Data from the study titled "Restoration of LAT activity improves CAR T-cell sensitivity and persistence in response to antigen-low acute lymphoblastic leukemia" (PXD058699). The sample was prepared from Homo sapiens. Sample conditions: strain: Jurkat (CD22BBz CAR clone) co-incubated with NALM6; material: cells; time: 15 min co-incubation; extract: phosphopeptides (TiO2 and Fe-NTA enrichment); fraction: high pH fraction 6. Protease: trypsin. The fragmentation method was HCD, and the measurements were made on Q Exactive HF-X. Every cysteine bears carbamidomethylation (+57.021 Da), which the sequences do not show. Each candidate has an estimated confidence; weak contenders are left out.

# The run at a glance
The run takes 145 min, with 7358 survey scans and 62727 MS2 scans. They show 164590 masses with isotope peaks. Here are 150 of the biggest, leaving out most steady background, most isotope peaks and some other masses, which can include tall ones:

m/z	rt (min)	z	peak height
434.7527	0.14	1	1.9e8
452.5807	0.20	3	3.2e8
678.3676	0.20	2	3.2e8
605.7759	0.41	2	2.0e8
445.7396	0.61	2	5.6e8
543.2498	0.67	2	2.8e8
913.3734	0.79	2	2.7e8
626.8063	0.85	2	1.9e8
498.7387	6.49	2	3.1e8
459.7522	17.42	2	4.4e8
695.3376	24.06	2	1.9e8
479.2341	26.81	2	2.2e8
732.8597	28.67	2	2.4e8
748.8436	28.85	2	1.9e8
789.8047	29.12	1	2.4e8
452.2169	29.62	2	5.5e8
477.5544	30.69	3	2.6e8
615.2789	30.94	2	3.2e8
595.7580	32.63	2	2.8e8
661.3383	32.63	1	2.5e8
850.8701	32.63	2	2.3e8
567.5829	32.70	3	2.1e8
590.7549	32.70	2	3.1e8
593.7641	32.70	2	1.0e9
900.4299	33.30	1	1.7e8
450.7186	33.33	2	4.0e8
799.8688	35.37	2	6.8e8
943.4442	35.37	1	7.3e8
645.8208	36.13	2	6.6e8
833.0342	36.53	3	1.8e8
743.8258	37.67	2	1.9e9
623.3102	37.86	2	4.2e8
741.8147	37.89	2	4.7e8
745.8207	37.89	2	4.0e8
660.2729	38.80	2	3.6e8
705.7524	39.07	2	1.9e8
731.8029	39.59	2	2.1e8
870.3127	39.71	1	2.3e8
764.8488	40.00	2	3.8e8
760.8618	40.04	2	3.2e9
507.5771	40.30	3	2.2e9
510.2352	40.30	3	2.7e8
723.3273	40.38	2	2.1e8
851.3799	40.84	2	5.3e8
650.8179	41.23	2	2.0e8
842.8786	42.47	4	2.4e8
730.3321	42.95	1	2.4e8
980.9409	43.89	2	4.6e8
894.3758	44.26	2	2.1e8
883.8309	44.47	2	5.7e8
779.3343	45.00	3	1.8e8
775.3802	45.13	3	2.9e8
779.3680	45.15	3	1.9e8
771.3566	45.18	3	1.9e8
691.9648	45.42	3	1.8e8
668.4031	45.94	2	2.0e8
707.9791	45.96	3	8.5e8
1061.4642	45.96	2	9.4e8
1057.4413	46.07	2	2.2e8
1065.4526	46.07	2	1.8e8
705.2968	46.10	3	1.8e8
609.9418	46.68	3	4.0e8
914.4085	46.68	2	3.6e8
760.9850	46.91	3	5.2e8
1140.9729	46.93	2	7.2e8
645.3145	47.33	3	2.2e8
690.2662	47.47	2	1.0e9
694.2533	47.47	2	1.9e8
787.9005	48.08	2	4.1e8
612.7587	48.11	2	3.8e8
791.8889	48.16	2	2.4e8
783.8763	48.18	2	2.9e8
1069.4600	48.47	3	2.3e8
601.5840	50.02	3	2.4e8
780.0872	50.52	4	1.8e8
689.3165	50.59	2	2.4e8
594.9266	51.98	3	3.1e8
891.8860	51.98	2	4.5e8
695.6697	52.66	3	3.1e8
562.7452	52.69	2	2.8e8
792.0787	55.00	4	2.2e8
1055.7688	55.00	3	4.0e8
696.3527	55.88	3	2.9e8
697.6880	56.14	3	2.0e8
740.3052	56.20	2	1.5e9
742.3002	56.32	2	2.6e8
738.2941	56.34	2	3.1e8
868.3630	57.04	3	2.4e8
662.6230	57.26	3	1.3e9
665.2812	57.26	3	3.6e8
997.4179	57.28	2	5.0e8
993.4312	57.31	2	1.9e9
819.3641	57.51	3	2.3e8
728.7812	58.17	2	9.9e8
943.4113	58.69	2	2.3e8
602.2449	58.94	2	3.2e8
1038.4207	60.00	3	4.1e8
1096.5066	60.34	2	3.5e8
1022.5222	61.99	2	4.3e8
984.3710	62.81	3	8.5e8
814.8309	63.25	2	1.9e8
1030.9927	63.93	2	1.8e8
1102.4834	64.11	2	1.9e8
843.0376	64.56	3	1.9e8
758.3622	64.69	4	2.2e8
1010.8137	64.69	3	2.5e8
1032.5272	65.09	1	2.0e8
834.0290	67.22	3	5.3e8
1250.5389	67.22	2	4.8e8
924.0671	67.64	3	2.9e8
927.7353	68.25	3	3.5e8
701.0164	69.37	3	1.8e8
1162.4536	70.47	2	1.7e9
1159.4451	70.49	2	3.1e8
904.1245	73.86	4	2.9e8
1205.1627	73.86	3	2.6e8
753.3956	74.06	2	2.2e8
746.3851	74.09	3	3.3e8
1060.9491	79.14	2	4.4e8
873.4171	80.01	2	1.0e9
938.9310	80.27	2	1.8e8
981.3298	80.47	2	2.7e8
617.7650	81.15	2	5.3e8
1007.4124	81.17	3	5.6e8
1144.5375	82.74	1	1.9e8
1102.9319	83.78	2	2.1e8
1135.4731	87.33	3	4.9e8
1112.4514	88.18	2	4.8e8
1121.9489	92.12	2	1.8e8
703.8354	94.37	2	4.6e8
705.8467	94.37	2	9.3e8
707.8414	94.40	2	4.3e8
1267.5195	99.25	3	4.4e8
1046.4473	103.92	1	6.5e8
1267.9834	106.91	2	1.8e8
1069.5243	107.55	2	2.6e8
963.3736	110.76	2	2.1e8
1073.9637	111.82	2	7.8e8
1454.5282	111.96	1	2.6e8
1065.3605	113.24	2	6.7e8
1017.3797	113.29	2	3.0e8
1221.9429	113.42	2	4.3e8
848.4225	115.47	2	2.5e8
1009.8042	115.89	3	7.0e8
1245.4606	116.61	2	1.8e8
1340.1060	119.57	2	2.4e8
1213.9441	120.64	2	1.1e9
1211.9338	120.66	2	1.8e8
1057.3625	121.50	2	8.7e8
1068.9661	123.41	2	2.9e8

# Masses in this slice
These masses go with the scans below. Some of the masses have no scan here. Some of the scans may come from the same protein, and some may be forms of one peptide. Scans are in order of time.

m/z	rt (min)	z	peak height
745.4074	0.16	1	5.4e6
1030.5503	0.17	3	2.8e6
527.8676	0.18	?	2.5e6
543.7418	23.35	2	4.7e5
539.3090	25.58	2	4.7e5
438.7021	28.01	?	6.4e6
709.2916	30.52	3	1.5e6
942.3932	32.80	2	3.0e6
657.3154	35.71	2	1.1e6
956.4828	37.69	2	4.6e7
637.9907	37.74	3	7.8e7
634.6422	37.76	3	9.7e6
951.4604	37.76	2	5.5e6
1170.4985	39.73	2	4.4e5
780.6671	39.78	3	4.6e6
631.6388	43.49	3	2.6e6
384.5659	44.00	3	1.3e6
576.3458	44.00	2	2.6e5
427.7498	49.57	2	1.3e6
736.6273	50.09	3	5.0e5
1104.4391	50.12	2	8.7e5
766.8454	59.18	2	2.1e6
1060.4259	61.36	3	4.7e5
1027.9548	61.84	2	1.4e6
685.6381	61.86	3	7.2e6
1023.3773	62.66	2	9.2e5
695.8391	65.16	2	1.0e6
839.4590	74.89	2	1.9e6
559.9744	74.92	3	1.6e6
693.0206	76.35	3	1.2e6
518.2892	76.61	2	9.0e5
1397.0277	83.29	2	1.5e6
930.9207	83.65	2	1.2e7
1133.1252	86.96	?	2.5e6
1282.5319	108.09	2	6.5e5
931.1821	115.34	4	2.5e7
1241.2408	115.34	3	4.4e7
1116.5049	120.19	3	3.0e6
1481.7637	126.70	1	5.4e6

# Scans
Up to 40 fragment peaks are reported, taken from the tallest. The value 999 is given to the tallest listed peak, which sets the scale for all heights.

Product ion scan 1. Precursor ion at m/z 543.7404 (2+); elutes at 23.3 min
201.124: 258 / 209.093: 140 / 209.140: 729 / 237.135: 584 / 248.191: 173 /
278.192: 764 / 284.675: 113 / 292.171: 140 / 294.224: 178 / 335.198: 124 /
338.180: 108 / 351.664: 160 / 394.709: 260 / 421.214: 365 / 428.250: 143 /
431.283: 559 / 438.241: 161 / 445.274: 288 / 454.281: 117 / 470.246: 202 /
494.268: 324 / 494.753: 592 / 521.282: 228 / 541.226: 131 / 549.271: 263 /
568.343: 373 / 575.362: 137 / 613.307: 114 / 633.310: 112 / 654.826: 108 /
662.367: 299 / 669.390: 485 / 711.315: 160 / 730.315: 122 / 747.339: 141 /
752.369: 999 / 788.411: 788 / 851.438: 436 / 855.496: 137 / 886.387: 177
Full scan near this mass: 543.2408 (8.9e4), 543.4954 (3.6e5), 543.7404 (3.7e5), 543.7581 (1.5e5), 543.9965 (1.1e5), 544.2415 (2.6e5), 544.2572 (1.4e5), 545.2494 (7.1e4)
Leading candidate: HVEEFS[+79.9663]PR[+6.0201] (confidence 0.55) / anything else (confidence 0.45)
Peak annotations:
209.140	a2
237.135	b2
278.192	y2
338.180	a3
494.753	prec-H3PO4²⁺
711.315	b6-H3PO4
752.369	y6-H3PO4
851.438	y7-H3PO4

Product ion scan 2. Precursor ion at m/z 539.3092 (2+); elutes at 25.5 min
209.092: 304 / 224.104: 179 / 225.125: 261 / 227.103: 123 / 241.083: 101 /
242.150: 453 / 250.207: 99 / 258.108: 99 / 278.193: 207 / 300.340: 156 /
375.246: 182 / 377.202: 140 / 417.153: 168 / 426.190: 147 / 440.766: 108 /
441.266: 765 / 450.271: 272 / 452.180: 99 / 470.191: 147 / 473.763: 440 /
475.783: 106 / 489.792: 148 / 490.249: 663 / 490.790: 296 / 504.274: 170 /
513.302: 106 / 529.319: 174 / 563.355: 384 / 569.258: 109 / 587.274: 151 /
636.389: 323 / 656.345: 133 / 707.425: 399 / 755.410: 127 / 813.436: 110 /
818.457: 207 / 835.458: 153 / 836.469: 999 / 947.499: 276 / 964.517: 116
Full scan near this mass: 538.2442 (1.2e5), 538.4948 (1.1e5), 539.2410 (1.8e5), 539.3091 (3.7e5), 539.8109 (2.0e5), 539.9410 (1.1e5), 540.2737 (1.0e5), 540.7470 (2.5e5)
Leading candidate: IQEAGTEVVK[+4.0251] (confidence 0.99)
Peak annotations:
225.125	b2-NH3
242.150	b2
250.207	y2
258.108	internal-EAG
473.763	y9-H2O²⁺
636.389	y6
707.425	y7
818.457	y8-H2O
836.469	y8
947.499	y9-NH3

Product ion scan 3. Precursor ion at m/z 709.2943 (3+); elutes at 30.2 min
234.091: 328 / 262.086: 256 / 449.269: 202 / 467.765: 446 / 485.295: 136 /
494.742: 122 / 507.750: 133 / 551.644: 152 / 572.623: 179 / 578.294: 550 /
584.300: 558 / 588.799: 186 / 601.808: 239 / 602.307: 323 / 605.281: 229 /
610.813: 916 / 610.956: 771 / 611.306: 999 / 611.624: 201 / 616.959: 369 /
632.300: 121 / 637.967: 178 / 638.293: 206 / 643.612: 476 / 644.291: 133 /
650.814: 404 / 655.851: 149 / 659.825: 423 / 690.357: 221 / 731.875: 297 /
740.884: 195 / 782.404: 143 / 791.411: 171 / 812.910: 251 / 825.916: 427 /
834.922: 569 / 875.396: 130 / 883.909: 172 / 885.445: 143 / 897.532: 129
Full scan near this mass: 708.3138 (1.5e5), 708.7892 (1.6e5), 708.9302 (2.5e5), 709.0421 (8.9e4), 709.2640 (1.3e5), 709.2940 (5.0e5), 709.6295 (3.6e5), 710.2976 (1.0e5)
Leading candidate: CTS[+79.9663]TTSS[+79.9663]QSEPSEQLR[+6.0201]R[+6.0201] (confidence 0.10) / CTST[+79.9663]TSS[+79.9663]QSEPSEQLR[+6.0201]R[+6.0201] (confidence 0.05) / CTS[+79.9663]TTSSQS[+79.9663]EPSEQLR[+6.0201]R[+6.0201] (confidence 0.05) / CTSTTS[+79.9663]S[+79.9663]QSEPSEQLR[+6.0201]R[+6.0201] (confidence 0.05) / anything else (confidence 0.75)
Peak annotations under the best match:
234.091	a2
262.086	b2
449.269	y7²⁺
655.851	y11-H3PO4²⁺
883.909	y15-H3PO4²⁺
897.532	y7

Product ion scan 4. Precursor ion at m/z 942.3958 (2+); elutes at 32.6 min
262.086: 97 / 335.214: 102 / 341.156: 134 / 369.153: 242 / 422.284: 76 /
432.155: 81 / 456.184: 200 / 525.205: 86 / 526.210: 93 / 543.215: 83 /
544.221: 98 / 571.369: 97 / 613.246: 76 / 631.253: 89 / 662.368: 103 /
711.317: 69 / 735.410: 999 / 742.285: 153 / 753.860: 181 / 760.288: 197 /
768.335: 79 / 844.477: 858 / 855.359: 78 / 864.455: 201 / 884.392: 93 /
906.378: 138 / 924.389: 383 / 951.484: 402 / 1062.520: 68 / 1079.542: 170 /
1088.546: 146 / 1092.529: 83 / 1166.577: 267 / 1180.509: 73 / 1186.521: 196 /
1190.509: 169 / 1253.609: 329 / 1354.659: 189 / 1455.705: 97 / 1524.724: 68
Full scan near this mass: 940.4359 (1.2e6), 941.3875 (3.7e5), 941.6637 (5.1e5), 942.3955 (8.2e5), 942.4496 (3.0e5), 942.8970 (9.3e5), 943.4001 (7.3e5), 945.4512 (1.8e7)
Leading candidate: CTS[+79.9663]TTSSQSEPSEQLR[+6.0201] (confidence 0.90) / CTST[+79.9663]TSSQSEPSEQLR[+6.0201] (confidence 0.05)
Peak annotations under the best match:
262.086	b2
422.284	y3
432.155	b4-H3PO4
735.410	y6
864.455	y7
951.484	y8
1062.520	y9-NH3
1079.542	y9
1166.577	y10
1253.609	y11
1354.659	y12
1455.705	y13
1524.724	y14-H3PO4

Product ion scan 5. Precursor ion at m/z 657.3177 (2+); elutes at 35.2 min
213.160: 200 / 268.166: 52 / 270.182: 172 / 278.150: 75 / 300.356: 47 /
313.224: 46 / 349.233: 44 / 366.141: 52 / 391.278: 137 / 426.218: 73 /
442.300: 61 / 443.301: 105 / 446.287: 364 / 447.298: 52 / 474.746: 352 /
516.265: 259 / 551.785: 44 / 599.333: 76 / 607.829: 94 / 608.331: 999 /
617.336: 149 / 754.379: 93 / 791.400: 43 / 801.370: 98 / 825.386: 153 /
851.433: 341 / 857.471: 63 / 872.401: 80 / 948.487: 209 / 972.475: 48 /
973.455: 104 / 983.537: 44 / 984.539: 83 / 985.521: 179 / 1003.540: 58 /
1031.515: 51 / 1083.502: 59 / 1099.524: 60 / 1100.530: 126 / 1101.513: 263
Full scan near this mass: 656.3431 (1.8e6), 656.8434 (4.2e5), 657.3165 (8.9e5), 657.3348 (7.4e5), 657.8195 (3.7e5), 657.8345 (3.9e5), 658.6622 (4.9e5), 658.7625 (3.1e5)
Leading candidate: LAT[+79.9663]PPAAQESSR[+6.0201] (confidence 0.99)
Peak annotations:
268.166	y2
366.141	b3
426.218	y8²⁺
474.746	y9²⁺
516.265	y10-H3PO4²⁺
551.785	y11-H3PO4²⁺
608.331	prec-H3PO4²⁺
754.379	y7
851.433	y8
948.487	y9
1031.515	y10-H3PO4

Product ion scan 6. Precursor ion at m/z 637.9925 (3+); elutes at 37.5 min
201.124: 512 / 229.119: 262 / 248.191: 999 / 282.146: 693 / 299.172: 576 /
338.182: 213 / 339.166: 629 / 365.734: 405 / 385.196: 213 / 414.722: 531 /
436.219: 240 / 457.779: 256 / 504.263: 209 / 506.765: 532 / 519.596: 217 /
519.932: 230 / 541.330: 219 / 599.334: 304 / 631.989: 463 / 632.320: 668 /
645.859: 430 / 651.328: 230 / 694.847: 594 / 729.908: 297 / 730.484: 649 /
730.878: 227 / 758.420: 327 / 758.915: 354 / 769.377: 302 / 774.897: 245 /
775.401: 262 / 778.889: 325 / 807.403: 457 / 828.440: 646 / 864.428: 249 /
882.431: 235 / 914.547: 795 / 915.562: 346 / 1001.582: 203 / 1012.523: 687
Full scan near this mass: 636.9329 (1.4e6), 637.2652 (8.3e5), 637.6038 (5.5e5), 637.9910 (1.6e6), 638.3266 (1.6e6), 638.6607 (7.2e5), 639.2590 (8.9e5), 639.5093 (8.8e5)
Leading candidate: QGLGPASTTSPSPGPR[+6.0201]S[+79.9663]PK[+4.0251] (confidence 0.90)
Peak annotations:
248.191	y2
282.146	b3-NH3
299.172	b3
338.182	b4-H2O
339.166	b4-NH3
365.734	y7-H3PO4²⁺
414.722	y7²⁺
436.219	b5-NH3
457.779	y9-H3PO4²⁺
506.765	y9²⁺
631.989	prec-H2O³⁺
632.320	prec-NH3³⁺
645.859	y13-H3PO4²⁺
651.328	y12²⁺
694.847	y13²⁺
729.908	y15-H3PO4²⁺
758.420	y16-H3PO4²⁺
758.915	y16-H3PO4²⁺ M+1
778.889	y15²⁺
807.403	y16²⁺
828.440	y7
882.431	b10-H2O
914.547	y9-H3PO4
1001.582	y10-H3PO4
1012.523	y9

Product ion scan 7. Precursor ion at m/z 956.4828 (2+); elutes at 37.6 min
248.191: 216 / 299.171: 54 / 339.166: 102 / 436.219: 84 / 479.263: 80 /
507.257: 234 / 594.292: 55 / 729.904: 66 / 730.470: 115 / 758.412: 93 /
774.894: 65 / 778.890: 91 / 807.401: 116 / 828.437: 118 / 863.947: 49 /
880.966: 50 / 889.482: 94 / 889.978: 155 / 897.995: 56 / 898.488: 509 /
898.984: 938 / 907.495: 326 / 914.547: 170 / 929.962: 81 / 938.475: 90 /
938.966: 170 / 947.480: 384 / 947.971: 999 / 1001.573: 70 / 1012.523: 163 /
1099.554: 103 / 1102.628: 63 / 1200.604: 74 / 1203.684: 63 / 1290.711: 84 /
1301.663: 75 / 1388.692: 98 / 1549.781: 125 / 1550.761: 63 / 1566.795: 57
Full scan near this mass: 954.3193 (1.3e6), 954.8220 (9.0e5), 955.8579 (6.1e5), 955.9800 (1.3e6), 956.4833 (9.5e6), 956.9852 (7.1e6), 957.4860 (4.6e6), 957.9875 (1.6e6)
The same neutral mass as scan 6, at another charge and at about the same time. Recurring here: that scan's b3, y2, y7, y9, y15²⁺ and y16²⁺.
Leading candidate: QGLGPASTTSPSPGPR[+6.0201]S[+79.9663]PK[+4.0251] (confidence 0.99)
Peak annotations:
248.191	y2
299.171	b3
339.166	b4-NH3
436.219	b5-NH3
507.257	b6-NH3
594.292	b7-NH3
729.904	y15-H3PO4²⁺
758.412	y16-H3PO4²⁺
778.890	y15²⁺
807.401	y16²⁺
828.437	y7
863.947	y17²⁺
907.495	prec-H3PO4²⁺
914.547	y9-H3PO4
947.480	prec-H2O²⁺
947.971	prec-NH3²⁺
1001.573	y10-H3PO4
1012.523	y9
1099.554	y10
1102.628	y11-H3PO4
1200.604	y11
1203.684	y12-H3PO4
1290.711	y13-H3PO4
1301.663	y12
1388.692	y13
1566.795	b17-H3PO4

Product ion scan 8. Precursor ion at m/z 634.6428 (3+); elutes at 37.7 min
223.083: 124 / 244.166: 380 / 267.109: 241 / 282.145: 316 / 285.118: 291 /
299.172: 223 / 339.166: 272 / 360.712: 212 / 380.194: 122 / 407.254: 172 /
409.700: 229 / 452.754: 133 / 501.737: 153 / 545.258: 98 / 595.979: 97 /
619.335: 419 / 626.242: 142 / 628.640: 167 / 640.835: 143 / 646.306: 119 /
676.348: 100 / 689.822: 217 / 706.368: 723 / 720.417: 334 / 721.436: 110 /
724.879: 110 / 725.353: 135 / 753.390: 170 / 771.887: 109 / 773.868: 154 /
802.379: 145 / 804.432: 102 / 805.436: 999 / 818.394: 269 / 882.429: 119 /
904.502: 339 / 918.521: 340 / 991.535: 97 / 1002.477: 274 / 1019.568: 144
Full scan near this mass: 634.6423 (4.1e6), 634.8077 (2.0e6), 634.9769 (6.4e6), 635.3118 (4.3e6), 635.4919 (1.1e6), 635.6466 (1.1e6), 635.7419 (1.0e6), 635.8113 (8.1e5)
Relative to scan 7, this peptide measures about 10.04 Da lighter. The peaks in common include that scan's b3. Shifted by that mass, divided by the ion's charge: scan 7's y7 to 818.394, y9 to 1002.477, y15²⁺ to 773.868, y16²⁺ to 802.379.
Leading candidate: QGLGPASTTSPSPGPRS[+79.9663]PK (confidence 0.99)
Peak annotations:
244.166	y2
282.145	b3-NH3
299.172	b3
339.166	b4-NH3
360.712	y7-H3PO4²⁺
409.700	y7²⁺
452.754	y9-H3PO4²⁺
501.737	y9²⁺
545.258	y10²⁺
628.640	prec-H2O³⁺
640.835	y13-H3PO4²⁺
646.306	y12²⁺
676.348	y14-H3PO4²⁺
689.822	y13²⁺
720.417	y7-H3PO4
724.879	y15-H3PO4²⁺
753.390	y16-H3PO4²⁺
773.868	y15²⁺
802.379	y16²⁺
818.394	y7
882.429	b10-H2O
904.502	y9-H3PO4
991.535	y10-H3PO4
1002.477	y9

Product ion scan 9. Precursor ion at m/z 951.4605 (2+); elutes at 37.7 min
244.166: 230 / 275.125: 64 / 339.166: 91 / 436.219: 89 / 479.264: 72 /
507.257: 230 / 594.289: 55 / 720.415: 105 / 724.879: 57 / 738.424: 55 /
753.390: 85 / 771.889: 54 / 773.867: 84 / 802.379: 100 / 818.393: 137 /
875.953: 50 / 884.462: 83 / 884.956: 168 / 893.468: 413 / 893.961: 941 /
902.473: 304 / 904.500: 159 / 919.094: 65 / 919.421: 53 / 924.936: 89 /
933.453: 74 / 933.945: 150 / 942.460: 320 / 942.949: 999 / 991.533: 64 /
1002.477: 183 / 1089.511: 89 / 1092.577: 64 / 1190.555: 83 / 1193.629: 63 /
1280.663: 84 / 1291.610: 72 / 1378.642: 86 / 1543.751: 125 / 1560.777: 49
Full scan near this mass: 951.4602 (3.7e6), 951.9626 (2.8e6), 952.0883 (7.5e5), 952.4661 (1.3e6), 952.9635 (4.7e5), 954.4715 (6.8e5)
Same neutral mass as scan 8, at another charge and at about the same time. Shared peaks include scan 8's y2, y7, y9, y15²⁺ and y16²⁺.
Leading candidate: QGLGPASTTSPSPGPRS[+79.9663]PK (confidence 0.95)
Peak annotations:
244.166	y2
339.166	b4-NH3
436.219	b5-NH3
507.257	b6-NH3
594.289	b7-NH3
720.415	y7-H3PO4
724.879	y15-H3PO4²⁺
753.390	y16-H3PO4²⁺
773.867	y15²⁺
802.379	y16²⁺
818.393	y7
902.473	prec-H3PO4²⁺
904.500	y9-H3PO4
942.460	prec-H2O²⁺
942.949	prec-NH3²⁺
991.533	y10-H3PO4
1002.477	y9
1089.511	y10
1092.577	y11-H3PO4
1190.555	y11
1193.629	y12-H3PO4
1280.663	y13-H3PO4
1291.610	y12
1378.642	y13
1560.777	b17-H3PO4

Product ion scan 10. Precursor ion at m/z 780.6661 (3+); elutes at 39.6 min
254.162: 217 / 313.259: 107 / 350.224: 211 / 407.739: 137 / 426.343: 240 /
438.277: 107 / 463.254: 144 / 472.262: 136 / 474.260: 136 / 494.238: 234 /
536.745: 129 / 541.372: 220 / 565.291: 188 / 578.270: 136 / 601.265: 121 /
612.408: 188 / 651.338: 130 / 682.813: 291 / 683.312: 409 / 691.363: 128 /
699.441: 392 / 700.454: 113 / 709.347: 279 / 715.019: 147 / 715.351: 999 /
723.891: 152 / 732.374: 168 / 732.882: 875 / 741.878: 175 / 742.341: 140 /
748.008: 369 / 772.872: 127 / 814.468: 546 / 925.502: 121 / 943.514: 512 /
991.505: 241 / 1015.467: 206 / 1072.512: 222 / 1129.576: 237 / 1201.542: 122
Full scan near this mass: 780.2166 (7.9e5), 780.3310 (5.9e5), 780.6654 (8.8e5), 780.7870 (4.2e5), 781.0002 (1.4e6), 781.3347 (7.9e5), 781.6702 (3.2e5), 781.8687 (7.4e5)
Leading candidate: K[+4.0251]DSNELS[+79.9663]DS[+79.9663]AGEEDSADLK[+4.0251]R[+6.0201] (confidence 0.95)
Peak annotations:
313.259	y2
350.224	y6²⁺
407.739	y7²⁺
426.343	y3
463.254	y8-H2O²⁺
472.262	y8²⁺
541.372	y4
565.291	y10²⁺
578.270	b5
612.408	y5
691.363	b6
699.441	y6
748.008	prec-H3PO4³⁺
814.468	y7
925.502	y8-H2O
943.514	y8
1129.576	y10

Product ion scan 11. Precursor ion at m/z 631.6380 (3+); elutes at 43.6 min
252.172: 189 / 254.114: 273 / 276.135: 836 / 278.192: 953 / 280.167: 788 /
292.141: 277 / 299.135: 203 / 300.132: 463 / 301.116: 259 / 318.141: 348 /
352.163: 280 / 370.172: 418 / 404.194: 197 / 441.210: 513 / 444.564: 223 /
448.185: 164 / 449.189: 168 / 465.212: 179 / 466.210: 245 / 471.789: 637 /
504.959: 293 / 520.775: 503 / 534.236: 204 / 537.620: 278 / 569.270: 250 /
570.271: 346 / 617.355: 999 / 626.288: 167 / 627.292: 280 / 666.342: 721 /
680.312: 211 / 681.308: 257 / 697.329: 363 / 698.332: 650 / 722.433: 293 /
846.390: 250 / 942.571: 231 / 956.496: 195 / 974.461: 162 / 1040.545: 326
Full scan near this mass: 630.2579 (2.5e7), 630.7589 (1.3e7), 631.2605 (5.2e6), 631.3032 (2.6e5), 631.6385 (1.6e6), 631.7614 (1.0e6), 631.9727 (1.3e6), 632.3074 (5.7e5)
Leading candidate: S[+79.9663]PSPLPGHPPAPAR[+6.0201]S[+79.9663]PR[+6.0201] (confidence 0.60) / SPS[+79.9663]PLPGHPPAPAR[+6.0201]S[+79.9663]PR[+6.0201] (confidence 0.25)
Peak annotations under the best match:
254.114	b3-H3PO4
278.192	y2
292.141	internal-PGH
471.789	y9-H3PO4²⁺
520.775	y9²⁺
617.355	y12-H3PO4²⁺
666.342	y12²⁺
722.433	y14-H3PO4²⁺
942.571	y9-H3PO4
1040.545	y9

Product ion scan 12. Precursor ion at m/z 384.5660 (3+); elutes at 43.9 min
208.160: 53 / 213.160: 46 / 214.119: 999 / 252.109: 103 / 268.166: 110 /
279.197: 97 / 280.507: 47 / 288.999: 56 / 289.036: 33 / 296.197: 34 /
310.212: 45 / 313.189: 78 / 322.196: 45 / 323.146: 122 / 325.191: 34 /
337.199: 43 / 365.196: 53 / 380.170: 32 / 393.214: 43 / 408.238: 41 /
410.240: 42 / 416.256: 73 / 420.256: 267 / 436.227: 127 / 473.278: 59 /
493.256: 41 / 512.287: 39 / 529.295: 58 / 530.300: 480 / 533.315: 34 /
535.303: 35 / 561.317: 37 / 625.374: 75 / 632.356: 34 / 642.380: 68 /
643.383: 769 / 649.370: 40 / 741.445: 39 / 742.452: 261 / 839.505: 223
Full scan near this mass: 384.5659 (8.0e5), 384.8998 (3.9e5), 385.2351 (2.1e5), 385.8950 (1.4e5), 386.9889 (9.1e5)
Leading candidate: VNVPVIGGHAGK[+4.0251] (confidence 0.99)
Peak annotations:
208.160	y2
213.160	internal-VI
214.119	b2
252.109	internal-GGH
279.197	y3
280.507	y9³⁺
296.197	internal-VPV
310.212	internal-PVI
313.189	b3
322.196	y7²⁺
323.146	internal-GGHA
365.196	internal-IGGH
393.214	b4-NH3
410.240	b4
416.256	y4
420.256	y9²⁺
473.278	y5
530.300	y6
561.317	internal-PVIGGH
643.383	y7
742.452	y8
839.505	y9

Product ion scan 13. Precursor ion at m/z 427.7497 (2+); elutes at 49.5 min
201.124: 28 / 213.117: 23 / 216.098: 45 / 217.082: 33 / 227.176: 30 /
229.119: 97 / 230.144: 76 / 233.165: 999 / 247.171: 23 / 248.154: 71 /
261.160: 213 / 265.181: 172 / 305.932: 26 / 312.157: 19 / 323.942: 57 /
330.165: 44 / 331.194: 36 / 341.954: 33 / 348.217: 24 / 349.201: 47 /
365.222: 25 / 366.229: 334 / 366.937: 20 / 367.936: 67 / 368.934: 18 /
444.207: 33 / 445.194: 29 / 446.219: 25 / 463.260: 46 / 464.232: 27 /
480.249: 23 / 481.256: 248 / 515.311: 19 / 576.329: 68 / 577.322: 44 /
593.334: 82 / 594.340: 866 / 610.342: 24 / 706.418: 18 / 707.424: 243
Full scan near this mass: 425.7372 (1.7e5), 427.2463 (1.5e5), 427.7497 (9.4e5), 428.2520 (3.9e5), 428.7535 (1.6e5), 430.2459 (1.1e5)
Leading candidate: FLLDTNK[+4.0251] (confidence 0.99)
Peak annotations:
201.124	internal-LD-CO
216.098	internal-TN
217.082	internal-DT
227.176	internal-LL
229.119	internal-LD
233.165	a2
247.171	y2-H2O
248.154	y2-NH3
261.160	b2
265.181	y2
312.157	internal-LDT-H2O
330.165	internal-LDT
348.217	y3-H2O
349.201	y3-NH3
366.229	y3
444.207	internal-LDTN
464.232	y4-NH3
481.256	y4
576.329	y5-H2O
594.340	y5
707.424	y6

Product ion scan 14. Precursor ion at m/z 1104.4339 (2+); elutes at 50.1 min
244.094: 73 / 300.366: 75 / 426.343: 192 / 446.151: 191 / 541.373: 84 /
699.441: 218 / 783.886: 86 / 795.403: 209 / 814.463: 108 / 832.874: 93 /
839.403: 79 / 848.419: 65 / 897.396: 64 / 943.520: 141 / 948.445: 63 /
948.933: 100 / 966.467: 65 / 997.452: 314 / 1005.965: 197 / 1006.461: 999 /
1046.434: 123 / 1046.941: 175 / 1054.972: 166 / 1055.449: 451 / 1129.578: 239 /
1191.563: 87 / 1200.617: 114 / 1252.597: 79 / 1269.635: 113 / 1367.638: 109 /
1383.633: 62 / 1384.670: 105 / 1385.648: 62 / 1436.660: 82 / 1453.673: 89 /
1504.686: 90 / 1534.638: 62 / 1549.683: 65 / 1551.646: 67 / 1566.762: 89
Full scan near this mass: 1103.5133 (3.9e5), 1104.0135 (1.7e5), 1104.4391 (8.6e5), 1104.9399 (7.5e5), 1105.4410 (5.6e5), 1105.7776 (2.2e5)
Compared with scan 10, this peptide measures about 132.12 Da lighter. Shared peaks include scan 10's y3, y4, y6, y7, y8 and y10. Moved by the same mass: that scan's b5 to 446.151 (b4 here).
Leading candidate: DSNELS[+79.9663]DS[+79.9663]AGEEDSADLK[+4.0251]R[+6.0201] (confidence 0.99)
Peak annotations:
244.094	internal-NE
426.343	y3
446.151	b4
541.373	y4
699.441	y6
814.463	y7
832.874	y15-H3PO4²⁺
897.396	y16-H3PO4²⁺
943.520	y8
1046.941	y18²⁺
1055.449	prec-H3PO4²⁺
1129.578	y10
1200.617	y11
1269.635	y12-H3PO4
1384.670	y13-H3PO4
1551.646	y14-H3PO4

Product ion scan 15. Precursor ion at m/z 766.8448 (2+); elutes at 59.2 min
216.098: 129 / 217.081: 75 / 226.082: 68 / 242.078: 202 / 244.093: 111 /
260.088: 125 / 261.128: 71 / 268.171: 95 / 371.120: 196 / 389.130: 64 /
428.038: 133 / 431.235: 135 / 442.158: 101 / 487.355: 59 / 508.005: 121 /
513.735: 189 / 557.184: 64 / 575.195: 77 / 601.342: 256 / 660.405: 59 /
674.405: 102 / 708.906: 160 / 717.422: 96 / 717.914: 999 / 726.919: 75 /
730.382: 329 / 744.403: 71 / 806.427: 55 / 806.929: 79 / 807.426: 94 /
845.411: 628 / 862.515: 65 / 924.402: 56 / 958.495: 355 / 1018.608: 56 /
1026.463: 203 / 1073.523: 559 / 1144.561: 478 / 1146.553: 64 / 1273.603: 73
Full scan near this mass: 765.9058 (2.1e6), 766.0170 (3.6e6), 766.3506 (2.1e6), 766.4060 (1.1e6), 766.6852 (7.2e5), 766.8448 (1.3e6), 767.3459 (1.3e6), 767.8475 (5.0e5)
Leading candidate: none found

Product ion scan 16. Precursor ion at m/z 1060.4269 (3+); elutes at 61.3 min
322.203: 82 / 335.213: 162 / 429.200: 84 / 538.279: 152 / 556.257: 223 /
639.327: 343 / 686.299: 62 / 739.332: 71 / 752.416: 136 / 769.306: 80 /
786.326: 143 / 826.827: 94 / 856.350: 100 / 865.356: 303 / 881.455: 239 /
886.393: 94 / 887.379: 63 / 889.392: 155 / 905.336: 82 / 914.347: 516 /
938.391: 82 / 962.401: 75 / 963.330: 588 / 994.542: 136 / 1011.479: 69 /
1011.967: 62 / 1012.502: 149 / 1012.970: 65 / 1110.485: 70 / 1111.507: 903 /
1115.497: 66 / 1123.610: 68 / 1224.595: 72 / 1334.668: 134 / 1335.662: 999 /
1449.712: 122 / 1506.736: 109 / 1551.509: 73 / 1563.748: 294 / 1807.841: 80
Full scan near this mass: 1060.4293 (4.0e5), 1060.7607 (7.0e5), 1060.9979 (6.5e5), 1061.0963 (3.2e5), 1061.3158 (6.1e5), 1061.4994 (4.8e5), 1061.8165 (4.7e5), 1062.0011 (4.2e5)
Leading candidate: HLGS[+79.9663]EDDETNDEESSTEIPQFSSCSHR[+6.0201] (confidence 0.50) / anything else (confidence 0.50)
Peak annotations:
556.257	y9²⁺
739.332	y6
886.393	y7
1111.507	y9
1224.595	y10
1551.509	b13

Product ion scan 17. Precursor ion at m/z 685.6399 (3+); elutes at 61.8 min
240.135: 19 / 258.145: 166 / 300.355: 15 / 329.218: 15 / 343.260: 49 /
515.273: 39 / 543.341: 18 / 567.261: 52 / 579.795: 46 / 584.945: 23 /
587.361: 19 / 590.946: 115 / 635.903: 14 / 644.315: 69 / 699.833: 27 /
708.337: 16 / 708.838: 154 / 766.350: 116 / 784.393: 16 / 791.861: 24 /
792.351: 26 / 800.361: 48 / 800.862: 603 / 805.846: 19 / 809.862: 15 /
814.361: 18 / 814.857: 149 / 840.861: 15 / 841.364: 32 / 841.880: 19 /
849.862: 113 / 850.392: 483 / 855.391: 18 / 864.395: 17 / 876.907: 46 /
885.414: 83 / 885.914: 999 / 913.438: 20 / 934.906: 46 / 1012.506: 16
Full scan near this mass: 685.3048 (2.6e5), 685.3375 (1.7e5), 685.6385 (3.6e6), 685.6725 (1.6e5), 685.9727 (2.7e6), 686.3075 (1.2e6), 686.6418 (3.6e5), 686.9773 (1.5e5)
Leading candidate: SVAVS[+79.9663]DEEEVEEEAER[+6.0201]R[+6.0201] (confidence 0.99)
Peak annotations:
240.135	b3-H2O
258.145	b3
343.260	y2
515.273	y8²⁺
543.341	y4
579.795	y9²⁺
644.315	y10²⁺
699.833	y11-H2O²⁺
708.838	y11²⁺
766.350	y12²⁺
784.393	y6-NH3
800.862	y13-H3PO4²⁺
850.392	y14-H3PO4²⁺
885.914	y15-H3PO4²⁺
913.438	y7-NH3
934.906	y15²⁺
1012.506	y8-NH3

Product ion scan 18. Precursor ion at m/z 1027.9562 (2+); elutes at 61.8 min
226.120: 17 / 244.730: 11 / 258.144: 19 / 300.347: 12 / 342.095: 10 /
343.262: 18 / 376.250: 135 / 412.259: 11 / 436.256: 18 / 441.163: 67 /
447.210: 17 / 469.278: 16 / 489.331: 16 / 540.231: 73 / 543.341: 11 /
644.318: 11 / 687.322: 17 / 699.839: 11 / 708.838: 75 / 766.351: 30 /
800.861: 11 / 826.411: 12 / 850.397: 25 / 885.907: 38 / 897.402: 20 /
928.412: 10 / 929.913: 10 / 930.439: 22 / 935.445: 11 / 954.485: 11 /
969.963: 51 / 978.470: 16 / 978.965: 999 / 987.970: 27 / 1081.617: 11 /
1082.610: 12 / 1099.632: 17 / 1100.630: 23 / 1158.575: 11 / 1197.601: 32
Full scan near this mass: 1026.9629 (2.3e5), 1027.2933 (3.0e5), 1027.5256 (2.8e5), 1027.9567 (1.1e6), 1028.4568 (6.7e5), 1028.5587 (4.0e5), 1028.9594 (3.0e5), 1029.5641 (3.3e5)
Same neutral mass as scan 17, in a different charge state and at about the same time. The peaks in common include scan 17's b3, y2, y4, y10²⁺, y11²⁺ and y12²⁺.
Leading candidate: SVAVS[+79.9663]DEEEVEEEAER[+6.0201]R[+6.0201] (confidence 0.99)
Peak annotations:
258.144	b3
343.262	y2
543.341	y4
644.318	y10²⁺
699.839	y11-H2O²⁺
708.838	y11²⁺
766.351	y12²⁺
800.861	y13-H3PO4²⁺
850.397	y14-H3PO4²⁺
885.907	y15-H3PO4²⁺
935.445	y16-H3PO4²⁺
978.965	prec-H3PO4²⁺
1158.575	y9

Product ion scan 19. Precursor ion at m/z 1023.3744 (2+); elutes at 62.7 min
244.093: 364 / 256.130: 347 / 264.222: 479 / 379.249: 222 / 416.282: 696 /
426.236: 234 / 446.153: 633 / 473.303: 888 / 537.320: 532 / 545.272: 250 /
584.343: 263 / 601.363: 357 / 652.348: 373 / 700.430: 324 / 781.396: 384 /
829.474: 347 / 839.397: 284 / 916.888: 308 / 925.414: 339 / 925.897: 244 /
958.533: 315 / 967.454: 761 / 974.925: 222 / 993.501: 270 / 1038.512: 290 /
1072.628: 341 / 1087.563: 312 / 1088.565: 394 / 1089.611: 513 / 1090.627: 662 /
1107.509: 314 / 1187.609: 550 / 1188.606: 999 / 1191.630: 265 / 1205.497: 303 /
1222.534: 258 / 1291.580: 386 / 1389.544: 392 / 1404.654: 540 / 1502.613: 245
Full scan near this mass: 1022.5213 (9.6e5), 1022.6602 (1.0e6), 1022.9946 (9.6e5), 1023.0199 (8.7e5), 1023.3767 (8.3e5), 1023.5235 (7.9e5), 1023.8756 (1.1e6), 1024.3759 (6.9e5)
Relative to scan 14, this peptide measures about 162.12 Da lighter. Recurring here: that scan's b4. Moved by the same mass: scan 14's y3 to 264.222 (y2 here), y4 to 379.249 (y3 here), y6 to 537.320 (y5 here), y7 to 652.348 (y6 here), y8 to 781.396 (y7 here).
Leading candidate: DSNELS[+79.9663]DS[+79.9663]AGEEDSADLK[+4.0251] (confidence 0.99)
Peak annotations:
264.222	y2
379.249	y3
446.153	b4
537.320	y5
652.348	y6
781.396	y7
916.888	y17-H3PO4²⁺
967.454	y9
1107.509	y11-H3PO4
1205.497	y11
1222.534	y12-H3PO4
1389.544	y13-H3PO4
1502.613	y14-H3PO4

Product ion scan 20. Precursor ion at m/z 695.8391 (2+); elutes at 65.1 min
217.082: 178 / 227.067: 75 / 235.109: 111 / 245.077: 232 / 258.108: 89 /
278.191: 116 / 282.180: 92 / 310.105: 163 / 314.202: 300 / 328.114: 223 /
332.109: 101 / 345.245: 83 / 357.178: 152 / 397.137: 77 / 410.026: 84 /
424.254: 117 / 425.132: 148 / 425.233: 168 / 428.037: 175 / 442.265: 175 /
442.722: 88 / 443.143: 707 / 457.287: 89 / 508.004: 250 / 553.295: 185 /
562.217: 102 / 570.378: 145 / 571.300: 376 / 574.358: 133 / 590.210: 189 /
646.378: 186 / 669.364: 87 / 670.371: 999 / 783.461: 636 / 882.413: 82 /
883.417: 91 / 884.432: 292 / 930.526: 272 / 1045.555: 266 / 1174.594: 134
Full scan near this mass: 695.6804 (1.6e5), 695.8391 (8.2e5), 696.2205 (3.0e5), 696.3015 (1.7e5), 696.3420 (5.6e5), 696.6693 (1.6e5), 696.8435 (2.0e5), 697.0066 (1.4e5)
Leading candidate: ESEDFIVEQYK[+4.0251] (confidence 0.99)
Peak annotations:
217.082	b2
227.067	internal-ED-H2O
245.077	internal-ED
258.108	internal-EQ
314.202	y2
328.114	b3-H2O
332.109	internal-SED
357.178	internal-VEQ
425.233	y3-NH3
442.265	y3
443.143	b4-H2O
553.295	y4-H2O
571.300	y4
590.210	b5-H2O
670.371	y5
783.461	y6
930.526	y7
1045.555	y8
1174.594	y9

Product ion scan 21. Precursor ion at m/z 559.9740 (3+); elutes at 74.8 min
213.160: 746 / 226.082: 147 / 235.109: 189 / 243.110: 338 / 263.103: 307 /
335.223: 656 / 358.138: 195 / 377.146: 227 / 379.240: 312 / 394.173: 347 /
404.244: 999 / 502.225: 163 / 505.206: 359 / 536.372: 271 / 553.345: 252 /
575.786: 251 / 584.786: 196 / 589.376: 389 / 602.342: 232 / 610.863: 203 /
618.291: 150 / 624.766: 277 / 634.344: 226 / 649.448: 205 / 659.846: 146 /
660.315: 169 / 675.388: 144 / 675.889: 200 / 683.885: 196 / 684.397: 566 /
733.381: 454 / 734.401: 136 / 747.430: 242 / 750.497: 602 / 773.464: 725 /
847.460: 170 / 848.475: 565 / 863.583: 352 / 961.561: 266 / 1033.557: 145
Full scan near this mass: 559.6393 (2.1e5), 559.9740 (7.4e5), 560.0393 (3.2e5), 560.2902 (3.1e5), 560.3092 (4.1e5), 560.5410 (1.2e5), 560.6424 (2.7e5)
Leading candidate: LVFDNQLTIK[+4.0251]S[+79.9663]PSK[+4.0251] (confidence 0.95) / LVFDNQLTIK[+4.0251]SPS[+79.9663]K[+4.0251] (confidence 0.05)
Peak annotations under the best match:
213.160	b2
235.109	internal-FD-CO
243.110	internal-NQ
263.103	internal-FD
335.223	y3
358.138	internal-DNQ
377.146	internal-FDN
404.244	y4-H3PO4
502.225	y4
505.206	internal-FDNQ
536.372	y5-H3PO4
553.345	y10-H3PO4²⁺
602.342	y10²⁺
610.863	y11-H3PO4²⁺
634.344	y5
649.448	y6-H3PO4
659.846	y11²⁺
684.397	y12-H3PO4²⁺
733.381	y12²⁺
747.430	y6
750.497	y7-H3PO4
848.475	y7
863.583	y8-H3PO4
961.561	y8

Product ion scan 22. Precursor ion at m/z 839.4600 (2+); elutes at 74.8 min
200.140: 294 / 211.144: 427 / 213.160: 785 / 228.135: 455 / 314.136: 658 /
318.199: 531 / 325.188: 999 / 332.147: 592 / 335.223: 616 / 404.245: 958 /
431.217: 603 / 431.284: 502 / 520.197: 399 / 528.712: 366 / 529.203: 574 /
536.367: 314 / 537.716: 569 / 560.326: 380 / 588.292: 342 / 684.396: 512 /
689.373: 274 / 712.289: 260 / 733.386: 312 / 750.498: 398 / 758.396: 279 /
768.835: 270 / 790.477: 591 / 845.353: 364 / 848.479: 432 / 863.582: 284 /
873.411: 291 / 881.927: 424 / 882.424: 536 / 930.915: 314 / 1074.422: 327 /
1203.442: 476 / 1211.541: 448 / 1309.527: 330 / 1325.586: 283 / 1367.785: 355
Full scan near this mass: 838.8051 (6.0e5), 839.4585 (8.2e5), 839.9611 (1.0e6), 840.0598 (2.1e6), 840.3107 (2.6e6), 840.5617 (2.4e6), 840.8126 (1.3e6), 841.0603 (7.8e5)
The same neutral mass as scan 21, at another charge and at about the same time. Recurring here: that scan's b2, y3, y7 and y12²⁺.
Leading candidate: LVFDNQLTIK[+4.0251]S[+79.9663]PSK[+4.0251] (confidence 0.85) / anything else (confidence 0.15)
Peak annotations:
213.160	b2
318.199	y3-NH3
335.223	y3
404.245	y4-H3PO4
536.367	y5-H3PO4
684.396	y12-H3PO4²⁺
733.386	y12²⁺
750.498	y7-H3PO4
790.477	prec-H3PO4²⁺
848.479	y7
863.582	y8-H3PO4
1367.785	y12-H3PO4

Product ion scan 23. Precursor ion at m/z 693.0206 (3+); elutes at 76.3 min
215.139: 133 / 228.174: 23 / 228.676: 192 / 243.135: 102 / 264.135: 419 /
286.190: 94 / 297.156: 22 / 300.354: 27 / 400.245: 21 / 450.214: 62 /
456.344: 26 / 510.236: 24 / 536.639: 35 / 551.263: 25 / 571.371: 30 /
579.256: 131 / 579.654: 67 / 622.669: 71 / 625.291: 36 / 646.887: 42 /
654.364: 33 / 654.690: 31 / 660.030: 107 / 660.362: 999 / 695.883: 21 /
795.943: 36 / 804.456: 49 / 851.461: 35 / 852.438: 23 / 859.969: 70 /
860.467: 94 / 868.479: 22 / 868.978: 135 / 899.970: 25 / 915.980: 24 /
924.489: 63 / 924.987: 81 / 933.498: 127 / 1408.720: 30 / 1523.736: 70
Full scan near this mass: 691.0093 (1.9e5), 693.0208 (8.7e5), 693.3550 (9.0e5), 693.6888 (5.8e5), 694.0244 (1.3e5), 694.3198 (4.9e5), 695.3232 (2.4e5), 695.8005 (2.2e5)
Leading candidate: IEESIDR[+6.0201]VYS[+79.9663]LDDIR[+6.0201]R[+6.0201] (confidence 0.98)
Peak annotations:
215.139	a2
228.676	y3²⁺
243.135	b2
286.190	y4²⁺
400.245	y6²⁺
456.344	y3
571.371	y4
646.887	y10-H3PO4²⁺
660.362	prec-H3PO4³⁺
804.456	y13-H3PO4²⁺
868.978	y14-H3PO4²⁺
899.970	b15-H3PO4²⁺
933.498	y15-H3PO4²⁺
1408.720	b12-H3PO4
1523.736	b13-H3PO4

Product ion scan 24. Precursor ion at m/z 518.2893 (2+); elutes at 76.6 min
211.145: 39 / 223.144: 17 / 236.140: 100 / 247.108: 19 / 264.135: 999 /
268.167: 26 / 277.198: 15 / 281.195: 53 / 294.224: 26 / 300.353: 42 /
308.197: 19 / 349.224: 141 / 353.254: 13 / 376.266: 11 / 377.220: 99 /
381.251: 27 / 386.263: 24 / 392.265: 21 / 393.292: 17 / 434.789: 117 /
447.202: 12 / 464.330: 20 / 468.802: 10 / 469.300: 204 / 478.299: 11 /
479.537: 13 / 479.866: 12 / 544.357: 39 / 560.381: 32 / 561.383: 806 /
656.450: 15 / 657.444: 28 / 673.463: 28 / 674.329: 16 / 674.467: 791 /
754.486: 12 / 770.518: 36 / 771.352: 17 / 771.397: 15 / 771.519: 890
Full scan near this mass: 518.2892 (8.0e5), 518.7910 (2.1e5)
Leading candidate: S[+79.9663]PPLPAVIR[+6.0201] (confidence 0.99)
Peak annotations:
211.145	internal-PL
264.135	b3-H3PO4
268.167	internal-PAV
277.198	y2-NH3
281.195	y5²⁺
294.224	y2
308.197	internal-PPL
376.266	y3-NH3
377.220	b4-H3PO4
381.251	internal-LPAV
386.263	y7²⁺
393.292	y3
434.789	y8²⁺
464.330	y4
469.300	prec-H3PO4²⁺
544.357	y5-NH3
561.383	y5
657.444	y6-NH3
674.467	y6
754.486	y7-NH3
771.519	y7

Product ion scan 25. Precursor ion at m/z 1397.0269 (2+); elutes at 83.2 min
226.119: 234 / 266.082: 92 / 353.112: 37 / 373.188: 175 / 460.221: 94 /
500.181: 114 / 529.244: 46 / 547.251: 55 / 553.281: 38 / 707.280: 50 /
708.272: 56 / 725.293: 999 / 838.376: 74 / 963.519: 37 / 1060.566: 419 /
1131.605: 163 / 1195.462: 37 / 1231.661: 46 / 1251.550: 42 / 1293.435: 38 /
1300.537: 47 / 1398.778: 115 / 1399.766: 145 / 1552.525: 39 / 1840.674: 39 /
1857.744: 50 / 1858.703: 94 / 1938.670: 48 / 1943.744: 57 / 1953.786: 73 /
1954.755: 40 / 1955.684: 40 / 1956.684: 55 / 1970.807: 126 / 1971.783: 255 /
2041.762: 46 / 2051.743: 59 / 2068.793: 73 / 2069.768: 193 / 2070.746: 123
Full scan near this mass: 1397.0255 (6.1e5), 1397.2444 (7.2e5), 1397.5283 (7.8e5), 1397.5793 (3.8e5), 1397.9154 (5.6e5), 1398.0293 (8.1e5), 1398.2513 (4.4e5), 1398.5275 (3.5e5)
Leading candidate: HLGSEDDET[+79.9663]NDEESSTEIPQFSSC (confidence 0.40) / HLGS[+79.9663]EDDETNDEESSTEIPQFSSC (confidence 0.20) / HLGSEDDETNDEES[+79.9663]STEIPQFSSC (confidence 0.15) / HLGSEDDETNDEESS[+79.9663]TEIPQFSSC (confidence 0.10) / anything else (confidence 0.15)
Peak annotations under the best match:
266.082	y2
353.112	y3
373.188	internal-PQF
460.221	internal-PQFS
500.181	y4
547.251	internal-PQFSS
707.280	y6-H2O
708.272	y6-NH3
725.293	y6
838.376	y7
1195.462	b11-H3PO4
1293.435	b11
1938.670	b17-NH3
1955.684	b17
1956.684	b17 M+1
1970.807	b18-H3PO4
2051.743	b18-NH3

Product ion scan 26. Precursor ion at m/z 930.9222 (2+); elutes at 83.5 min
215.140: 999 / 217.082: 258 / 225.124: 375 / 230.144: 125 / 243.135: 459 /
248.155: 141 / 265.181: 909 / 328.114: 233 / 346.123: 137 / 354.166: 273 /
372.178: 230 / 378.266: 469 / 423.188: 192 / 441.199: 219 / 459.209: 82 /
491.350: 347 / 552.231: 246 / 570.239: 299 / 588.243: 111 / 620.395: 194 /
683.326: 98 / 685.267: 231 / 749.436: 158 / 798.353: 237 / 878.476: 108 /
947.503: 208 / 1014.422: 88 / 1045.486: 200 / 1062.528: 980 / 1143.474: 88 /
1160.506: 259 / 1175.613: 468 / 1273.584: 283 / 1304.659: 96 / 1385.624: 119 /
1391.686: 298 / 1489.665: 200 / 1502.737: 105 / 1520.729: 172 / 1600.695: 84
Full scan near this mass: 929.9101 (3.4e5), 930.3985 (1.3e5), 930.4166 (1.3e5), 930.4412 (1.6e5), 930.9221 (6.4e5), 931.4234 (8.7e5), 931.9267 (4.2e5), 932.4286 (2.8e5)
Leading candidate: EIESEIDS[+79.9663]EEELINK[+4.0251] (confidence 0.99)
Peak annotations:
215.140	a2
217.082	internal-ES
225.124	b2-H2O
243.135	b2
248.155	y2-NH3
265.181	y2
328.114	internal-ESE-H2O
346.123	internal-ESE
354.166	b3-H2O
372.178	b3
378.266	y3
441.199	b4-H2O
459.209	b4
491.350	y4
570.239	b5-H2O
620.395	y5
683.326	b6-H2O
749.436	y6
798.353	b7-H2O
878.476	y7
947.503	y8-H3PO4
1014.422	b9-H3PO4
1045.486	y8
1062.528	y9-H3PO4
1143.474	b10-H3PO4
1160.506	y9
1175.613	y10-H3PO4
1273.584	y10
1304.659	y11-H3PO4
1391.686	y12-H3PO4
1489.665	y12
1520.729	y13-H3PO4
1600.695	y13-H2O

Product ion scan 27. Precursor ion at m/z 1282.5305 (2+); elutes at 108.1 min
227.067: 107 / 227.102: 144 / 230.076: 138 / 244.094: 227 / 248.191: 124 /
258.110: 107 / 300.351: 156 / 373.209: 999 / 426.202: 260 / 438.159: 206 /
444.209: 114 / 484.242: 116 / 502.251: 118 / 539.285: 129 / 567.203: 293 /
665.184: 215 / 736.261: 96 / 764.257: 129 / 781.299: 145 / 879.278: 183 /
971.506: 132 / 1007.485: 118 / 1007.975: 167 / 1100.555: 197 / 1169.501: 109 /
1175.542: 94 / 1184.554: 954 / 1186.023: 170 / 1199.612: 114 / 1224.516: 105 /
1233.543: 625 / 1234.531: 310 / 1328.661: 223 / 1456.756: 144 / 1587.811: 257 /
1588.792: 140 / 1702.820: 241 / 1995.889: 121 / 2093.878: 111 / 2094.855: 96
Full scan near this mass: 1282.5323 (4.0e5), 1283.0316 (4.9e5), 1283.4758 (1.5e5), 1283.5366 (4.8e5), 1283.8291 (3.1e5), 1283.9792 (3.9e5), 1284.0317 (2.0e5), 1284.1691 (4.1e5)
Leading candidate: [+42.0106]-S[+79.9663]QDT[+79.9663]EVDMKEVELNELEPEK (confidence 0.99)
Peak annotations:
227.102	internal-EP
244.094	internal-QD
373.209	y3
484.242	y4-H2O
502.251	y4
665.184	b5-H3PO4
764.257	b6-H3PO4
879.278	b7-H3PO4
971.506	y8
1007.485	y17-H3PO4²⁺
1100.555	y9
1169.501	y19-NH3²⁺
1199.612	y10
1233.543	prec-H3PO4²⁺
1328.661	y11
1456.756	y12
1702.820	y14
2093.878	b17-H3PO4

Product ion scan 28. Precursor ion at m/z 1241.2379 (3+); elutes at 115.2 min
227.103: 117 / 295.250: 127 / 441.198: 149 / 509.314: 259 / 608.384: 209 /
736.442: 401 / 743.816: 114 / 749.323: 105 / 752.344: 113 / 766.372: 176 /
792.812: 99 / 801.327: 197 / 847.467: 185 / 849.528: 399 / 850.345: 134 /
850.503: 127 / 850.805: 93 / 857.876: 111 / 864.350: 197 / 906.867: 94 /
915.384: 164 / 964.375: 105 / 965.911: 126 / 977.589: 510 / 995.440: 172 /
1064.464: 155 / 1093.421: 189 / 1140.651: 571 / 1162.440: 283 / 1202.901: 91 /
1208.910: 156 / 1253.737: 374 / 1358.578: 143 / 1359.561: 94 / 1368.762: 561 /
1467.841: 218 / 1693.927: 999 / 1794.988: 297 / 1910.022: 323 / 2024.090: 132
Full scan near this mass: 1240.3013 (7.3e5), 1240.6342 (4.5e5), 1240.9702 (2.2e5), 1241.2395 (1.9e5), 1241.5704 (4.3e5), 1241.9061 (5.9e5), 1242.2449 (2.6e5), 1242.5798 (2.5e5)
Leading candidate: R[+6.0201]K[+4.0251]GS[+79.9663]DDDGGDS[+79.9663]PVQDIDTPEVDLYQLQVNTLR[+6.0201] (confidence 0.99)
Peak annotations:
227.103	internal-PE
295.250	b2
441.198	internal-PEVD
509.314	y4
608.384	y5
736.442	y6
743.816	b14-H3PO4²⁺
749.323	b6
766.372	b7-H3PO4
792.812	b14²⁺
801.327	b15-H3PO4²⁺
847.467	y14²⁺
849.528	y7
857.876	b16-H3PO4²⁺
864.350	b7
906.867	b16²⁺
915.384	b17-H3PO4²⁺
964.375	b17²⁺
965.911	b18-H3PO4²⁺
977.589	y8
995.440	b10-H3PO4
1093.421	b10
1140.651	y9
1162.440	b11-H3PO4
1253.737	y10
1358.578	b13-H3PO4
1368.762	y11
1467.841	y12
1693.927	y14
1794.988	y15
1910.022	y16

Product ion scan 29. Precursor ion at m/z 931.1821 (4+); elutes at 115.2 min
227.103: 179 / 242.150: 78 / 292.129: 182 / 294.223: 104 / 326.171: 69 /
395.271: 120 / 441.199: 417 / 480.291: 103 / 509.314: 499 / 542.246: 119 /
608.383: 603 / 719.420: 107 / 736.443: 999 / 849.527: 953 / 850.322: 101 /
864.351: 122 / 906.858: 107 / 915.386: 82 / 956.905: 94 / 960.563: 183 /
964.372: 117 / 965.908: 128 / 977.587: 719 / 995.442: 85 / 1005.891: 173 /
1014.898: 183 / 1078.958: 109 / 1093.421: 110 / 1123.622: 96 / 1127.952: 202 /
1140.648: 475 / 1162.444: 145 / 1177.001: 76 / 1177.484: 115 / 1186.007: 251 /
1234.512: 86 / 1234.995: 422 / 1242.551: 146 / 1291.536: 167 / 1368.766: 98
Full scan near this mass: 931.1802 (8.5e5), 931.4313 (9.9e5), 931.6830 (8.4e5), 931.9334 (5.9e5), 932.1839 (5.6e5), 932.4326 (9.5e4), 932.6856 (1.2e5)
Same neutral mass as scan 28, at another charge and at about the same time. Recurring here: that scan's b17²⁺, y4, y5, y6, y7, y8, y9 and y11.
Leading candidate: R[+6.0201]K[+4.0251]GS[+79.9663]DDDGGDS[+79.9663]PVQDIDTPEVDLYQLQVNTLR[+6.0201] (confidence 0.99)
Peak annotations:
227.103	internal-PE
242.150	internal-QL
292.129	internal-YQ
294.223	y2
326.171	internal-PEV
395.271	y3
441.199	internal-PEVD
480.291	y8-H2O²⁺
509.314	y4
608.383	y5
719.420	y6-NH3
736.443	y6
849.527	y7
850.322	b15²⁺
864.351	b7
906.858	b16²⁺
915.386	b17-H3PO4²⁺
960.563	y8-NH3
964.372	b17²⁺
965.908	b18-H3PO4²⁺
977.587	y8
995.442	b10-H3PO4
1005.891	b18-H2O²⁺
1014.898	b18²⁺
1078.958	b20-H3PO4²⁺
1093.421	b10
1123.622	y9-NH3
1127.952	b20²⁺
1140.648	y9
1162.444	b11-H3PO4
1177.484	b21²⁺
1186.007	b22-H3PO4²⁺
1234.995	b22²⁺
1242.551	b23-H3PO4²⁺
1291.536	b23²⁺
1368.766	y11

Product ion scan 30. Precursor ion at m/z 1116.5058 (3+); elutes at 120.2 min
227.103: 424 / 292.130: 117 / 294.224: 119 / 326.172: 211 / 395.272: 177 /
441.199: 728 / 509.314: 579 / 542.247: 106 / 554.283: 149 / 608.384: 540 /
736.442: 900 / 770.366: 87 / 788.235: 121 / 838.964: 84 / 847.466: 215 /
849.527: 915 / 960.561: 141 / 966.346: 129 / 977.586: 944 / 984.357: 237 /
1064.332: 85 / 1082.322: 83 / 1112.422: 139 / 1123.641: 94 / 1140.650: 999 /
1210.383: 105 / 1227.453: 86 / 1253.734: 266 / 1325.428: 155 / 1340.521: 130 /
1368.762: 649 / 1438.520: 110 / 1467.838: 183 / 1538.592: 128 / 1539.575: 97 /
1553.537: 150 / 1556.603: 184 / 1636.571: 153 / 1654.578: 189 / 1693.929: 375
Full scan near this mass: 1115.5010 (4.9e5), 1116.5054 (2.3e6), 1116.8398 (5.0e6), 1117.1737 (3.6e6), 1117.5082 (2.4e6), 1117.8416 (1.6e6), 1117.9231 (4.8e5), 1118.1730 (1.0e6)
Relative to scan 28, this peptide measures about 374.20 Da lighter. The peaks in common include scan 28's y7, y8, y9, y10, y11, y12, y14 and y14²⁺.
Leading candidate: GSDDDGGDS[+79.9663]PVQDIDTPEVDLYQLQVNTLR[+6.0201] (confidence 0.75) / GS[+79.9663]DDDGGDSPVQDIDTPEVDLYQLQVNTLR[+6.0201] (confidence 0.20)
Peak annotations under the best match:
227.103	internal-PE
292.130	internal-YQ
294.224	y2
326.172	internal-PEV
395.272	y3
441.199	internal-PEVD
509.314	y4
554.283	internal-PEVDL
608.384	y5
736.442	y6
788.235	b9-H3PO4
847.466	y14²⁺
849.527	y7
960.561	y8-NH3
977.586	y8
984.357	b11-H3PO4
1064.332	b11-H2O
1112.422	b12-H3PO4
1140.650	y9
1210.383	b12
1227.453	b13-H3PO4
1253.734	y10
1325.428	b13
1340.521	b14-H3PO4
1368.762	y11
1467.838	y12
1553.537	b15
1556.603	b16-H3PO4
1636.571	b16-H2O
1654.578	b16
1693.929	y14

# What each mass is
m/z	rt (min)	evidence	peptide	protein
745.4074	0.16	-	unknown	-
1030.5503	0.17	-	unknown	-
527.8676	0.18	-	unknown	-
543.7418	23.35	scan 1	HVEEFS[+79.9663]PR[+6.0201] (uncertain)	MCM6, if the peptide is right
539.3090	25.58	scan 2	IQEAGTEVVK[+4.0251]	MDH2
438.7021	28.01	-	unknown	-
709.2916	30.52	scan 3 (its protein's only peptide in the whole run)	CTS[+79.9663]TTSS[+79.9663]QSEPSEQLR[+6.0201]R[+6.0201] (only a guess)	RAD54L2, if the peptide is right (rests on one peptide)
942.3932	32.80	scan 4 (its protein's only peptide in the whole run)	CTS[+79.9663]TTSSQSEPSEQLR[+6.0201] (site uncertain)	RAD54L2 (rests on one peptide)
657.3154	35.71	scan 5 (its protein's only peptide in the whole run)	LAT[+79.9663]PPAAQESSR[+6.0201]	RAD54L2 (rests on one peptide)
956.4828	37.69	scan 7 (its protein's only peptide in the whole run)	QGLGPASTTSPSPGPR[+6.0201]S[+79.9663]PK[+4.0251]	ARHGAP4 (rests on one peptide)
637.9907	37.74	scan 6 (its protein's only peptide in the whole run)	QGLGPASTTSPSPGPR[+6.0201]S[+79.9663]PK[+4.0251]	ARHGAP4 (rests on one peptide)
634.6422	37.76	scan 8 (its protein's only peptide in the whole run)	QGLGPASTTSPSPGPRS[+79.9663]PK	ARHGAP4 (rests on one peptide)
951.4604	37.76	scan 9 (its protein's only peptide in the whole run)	QGLGPASTTSPSPGPRS[+79.9663]PK	ARHGAP4 (rests on one peptide)
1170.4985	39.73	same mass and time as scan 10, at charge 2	K[+4.0251]DSNELS[+79.9663]DS[+79.9663]AGEEDSADLK[+4.0251]R[+6.0201]	MORC2
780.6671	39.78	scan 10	K[+4.0251]DSNELS[+79.9663]DS[+79.9663]AGEEDSADLK[+4.0251]R[+6.0201]	MORC2
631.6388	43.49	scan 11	S[+79.9663]PSPLPGHPPAPAR[+6.0201]S[+79.9663]PR[+6.0201] (site uncertain)	MAST3
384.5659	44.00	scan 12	VNVPVIGGHAGK[+4.0251]	MDH2
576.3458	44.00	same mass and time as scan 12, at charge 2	VNVPVIGGHAGK[+4.0251]	MDH2
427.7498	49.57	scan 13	FLLDTNK[+4.0251]	MCM6
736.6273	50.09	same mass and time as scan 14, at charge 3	DSNELS[+79.9663]DS[+79.9663]AGEEDSADLK[+4.0251]R[+6.0201]	MORC2
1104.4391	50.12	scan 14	DSNELS[+79.9663]DS[+79.9663]AGEEDSADLK[+4.0251]R[+6.0201]	MORC2
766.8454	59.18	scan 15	unknown	-
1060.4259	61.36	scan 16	HLGS[+79.9663]EDDETNDEESSTEIPQFSSCSHR[+6.0201] (only a guess)	MAST3, if the peptide is right
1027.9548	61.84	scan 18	SVAVS[+79.9663]DEEEVEEEAER[+6.0201]R[+6.0201]	MORC2
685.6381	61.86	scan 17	SVAVS[+79.9663]DEEEVEEEAER[+6.0201]R[+6.0201]	MORC2
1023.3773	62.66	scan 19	DSNELS[+79.9663]DS[+79.9663]AGEEDSADLK[+4.0251]	MORC2
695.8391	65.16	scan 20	ESEDFIVEQYK[+4.0251]	MCM6
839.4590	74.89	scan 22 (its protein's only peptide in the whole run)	LVFDNQLTIK[+4.0251]S[+79.9663]PSK[+4.0251]	CDC6 (rests on one peptide)
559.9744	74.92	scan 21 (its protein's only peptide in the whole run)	LVFDNQLTIK[+4.0251]S[+79.9663]PSK[+4.0251] (site uncertain)	CDC6 (rests on one peptide)
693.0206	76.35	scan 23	IEESIDR[+6.0201]VYS[+79.9663]LDDIR[+6.0201]R[+6.0201]	MCM6
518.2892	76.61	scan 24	S[+79.9663]PPLPAVIR[+6.0201]	MORC2
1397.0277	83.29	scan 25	HLGSEDDET[+79.9663]NDEESSTEIPQFSSC (site uncertain)	MAST3
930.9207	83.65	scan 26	EIESEIDS[+79.9663]EEELINK[+4.0251]	MCM6
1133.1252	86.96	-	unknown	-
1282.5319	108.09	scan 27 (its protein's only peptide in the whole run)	[+42.0106]-S[+79.9663]QDT[+79.9663]EVDMKEVELNELEPEK	SLC3A2 (rests on one peptide)
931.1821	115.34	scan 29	R[+6.0201]K[+4.0251]GS[+79.9663]DDDGGDS[+79.9663]PVQDIDTPEVDLYQLQVNTLR[+6.0201]	SAP30
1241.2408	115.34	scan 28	R[+6.0201]K[+4.0251]GS[+79.9663]DDDGGDS[+79.9663]PVQDIDTPEVDLYQLQVNTLR[+6.0201]	SAP30
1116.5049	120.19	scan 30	GSDDDGGDS[+79.9663]PVQDIDTPEVDLYQLQVNTLR[+6.0201] (site uncertain)	SAP30
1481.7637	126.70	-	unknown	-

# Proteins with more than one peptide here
- Scans 2 and 12: 2 peptides of Malate dehydrogenase, mitochondrial (MDH2, P40926). These scans cover residues 192-203 and 230-239 of its 338 residues.
- Scans 4 and 5: 2 peptides of Helicase ARIP4 (RAD54L2, Q9Y4B4). These scans cover residues 71-86 and 1258-1269 of its 1467 residues. Scan 3 may belong here too.
- Scans 10, 14, 17, 18, 19 and 24: 5 peptides of ATPase MORC2 (MORC2, Q9Y6X9). These scans cover residues 615-623, 739-755 and 771-790 of its 1032 residues.
- Scans 11 and 25: 2 peptides of Microtubule-associated serine/threonine-protein kinase 3 (MAST3, O60307). These scans cover residues 677-700 and 1201-1217 of its 1309 residues. Scan 16 may belong here too.
- Scans 13, 20, 23 and 26: 4 peptides of DNA replication licensing factor MCM6 (MCM6, Q14566). These scans cover residues 191-197, 559-574, 589-599 and 755-769 of its 821 residues. Scan 1 may belong here too.
- Scans 28, 29 and 30: 2 peptides of Histone deacetylase complex subunit SAP30 (SAP30, O75446). These scans cover residues 128-159 of its 220 residues.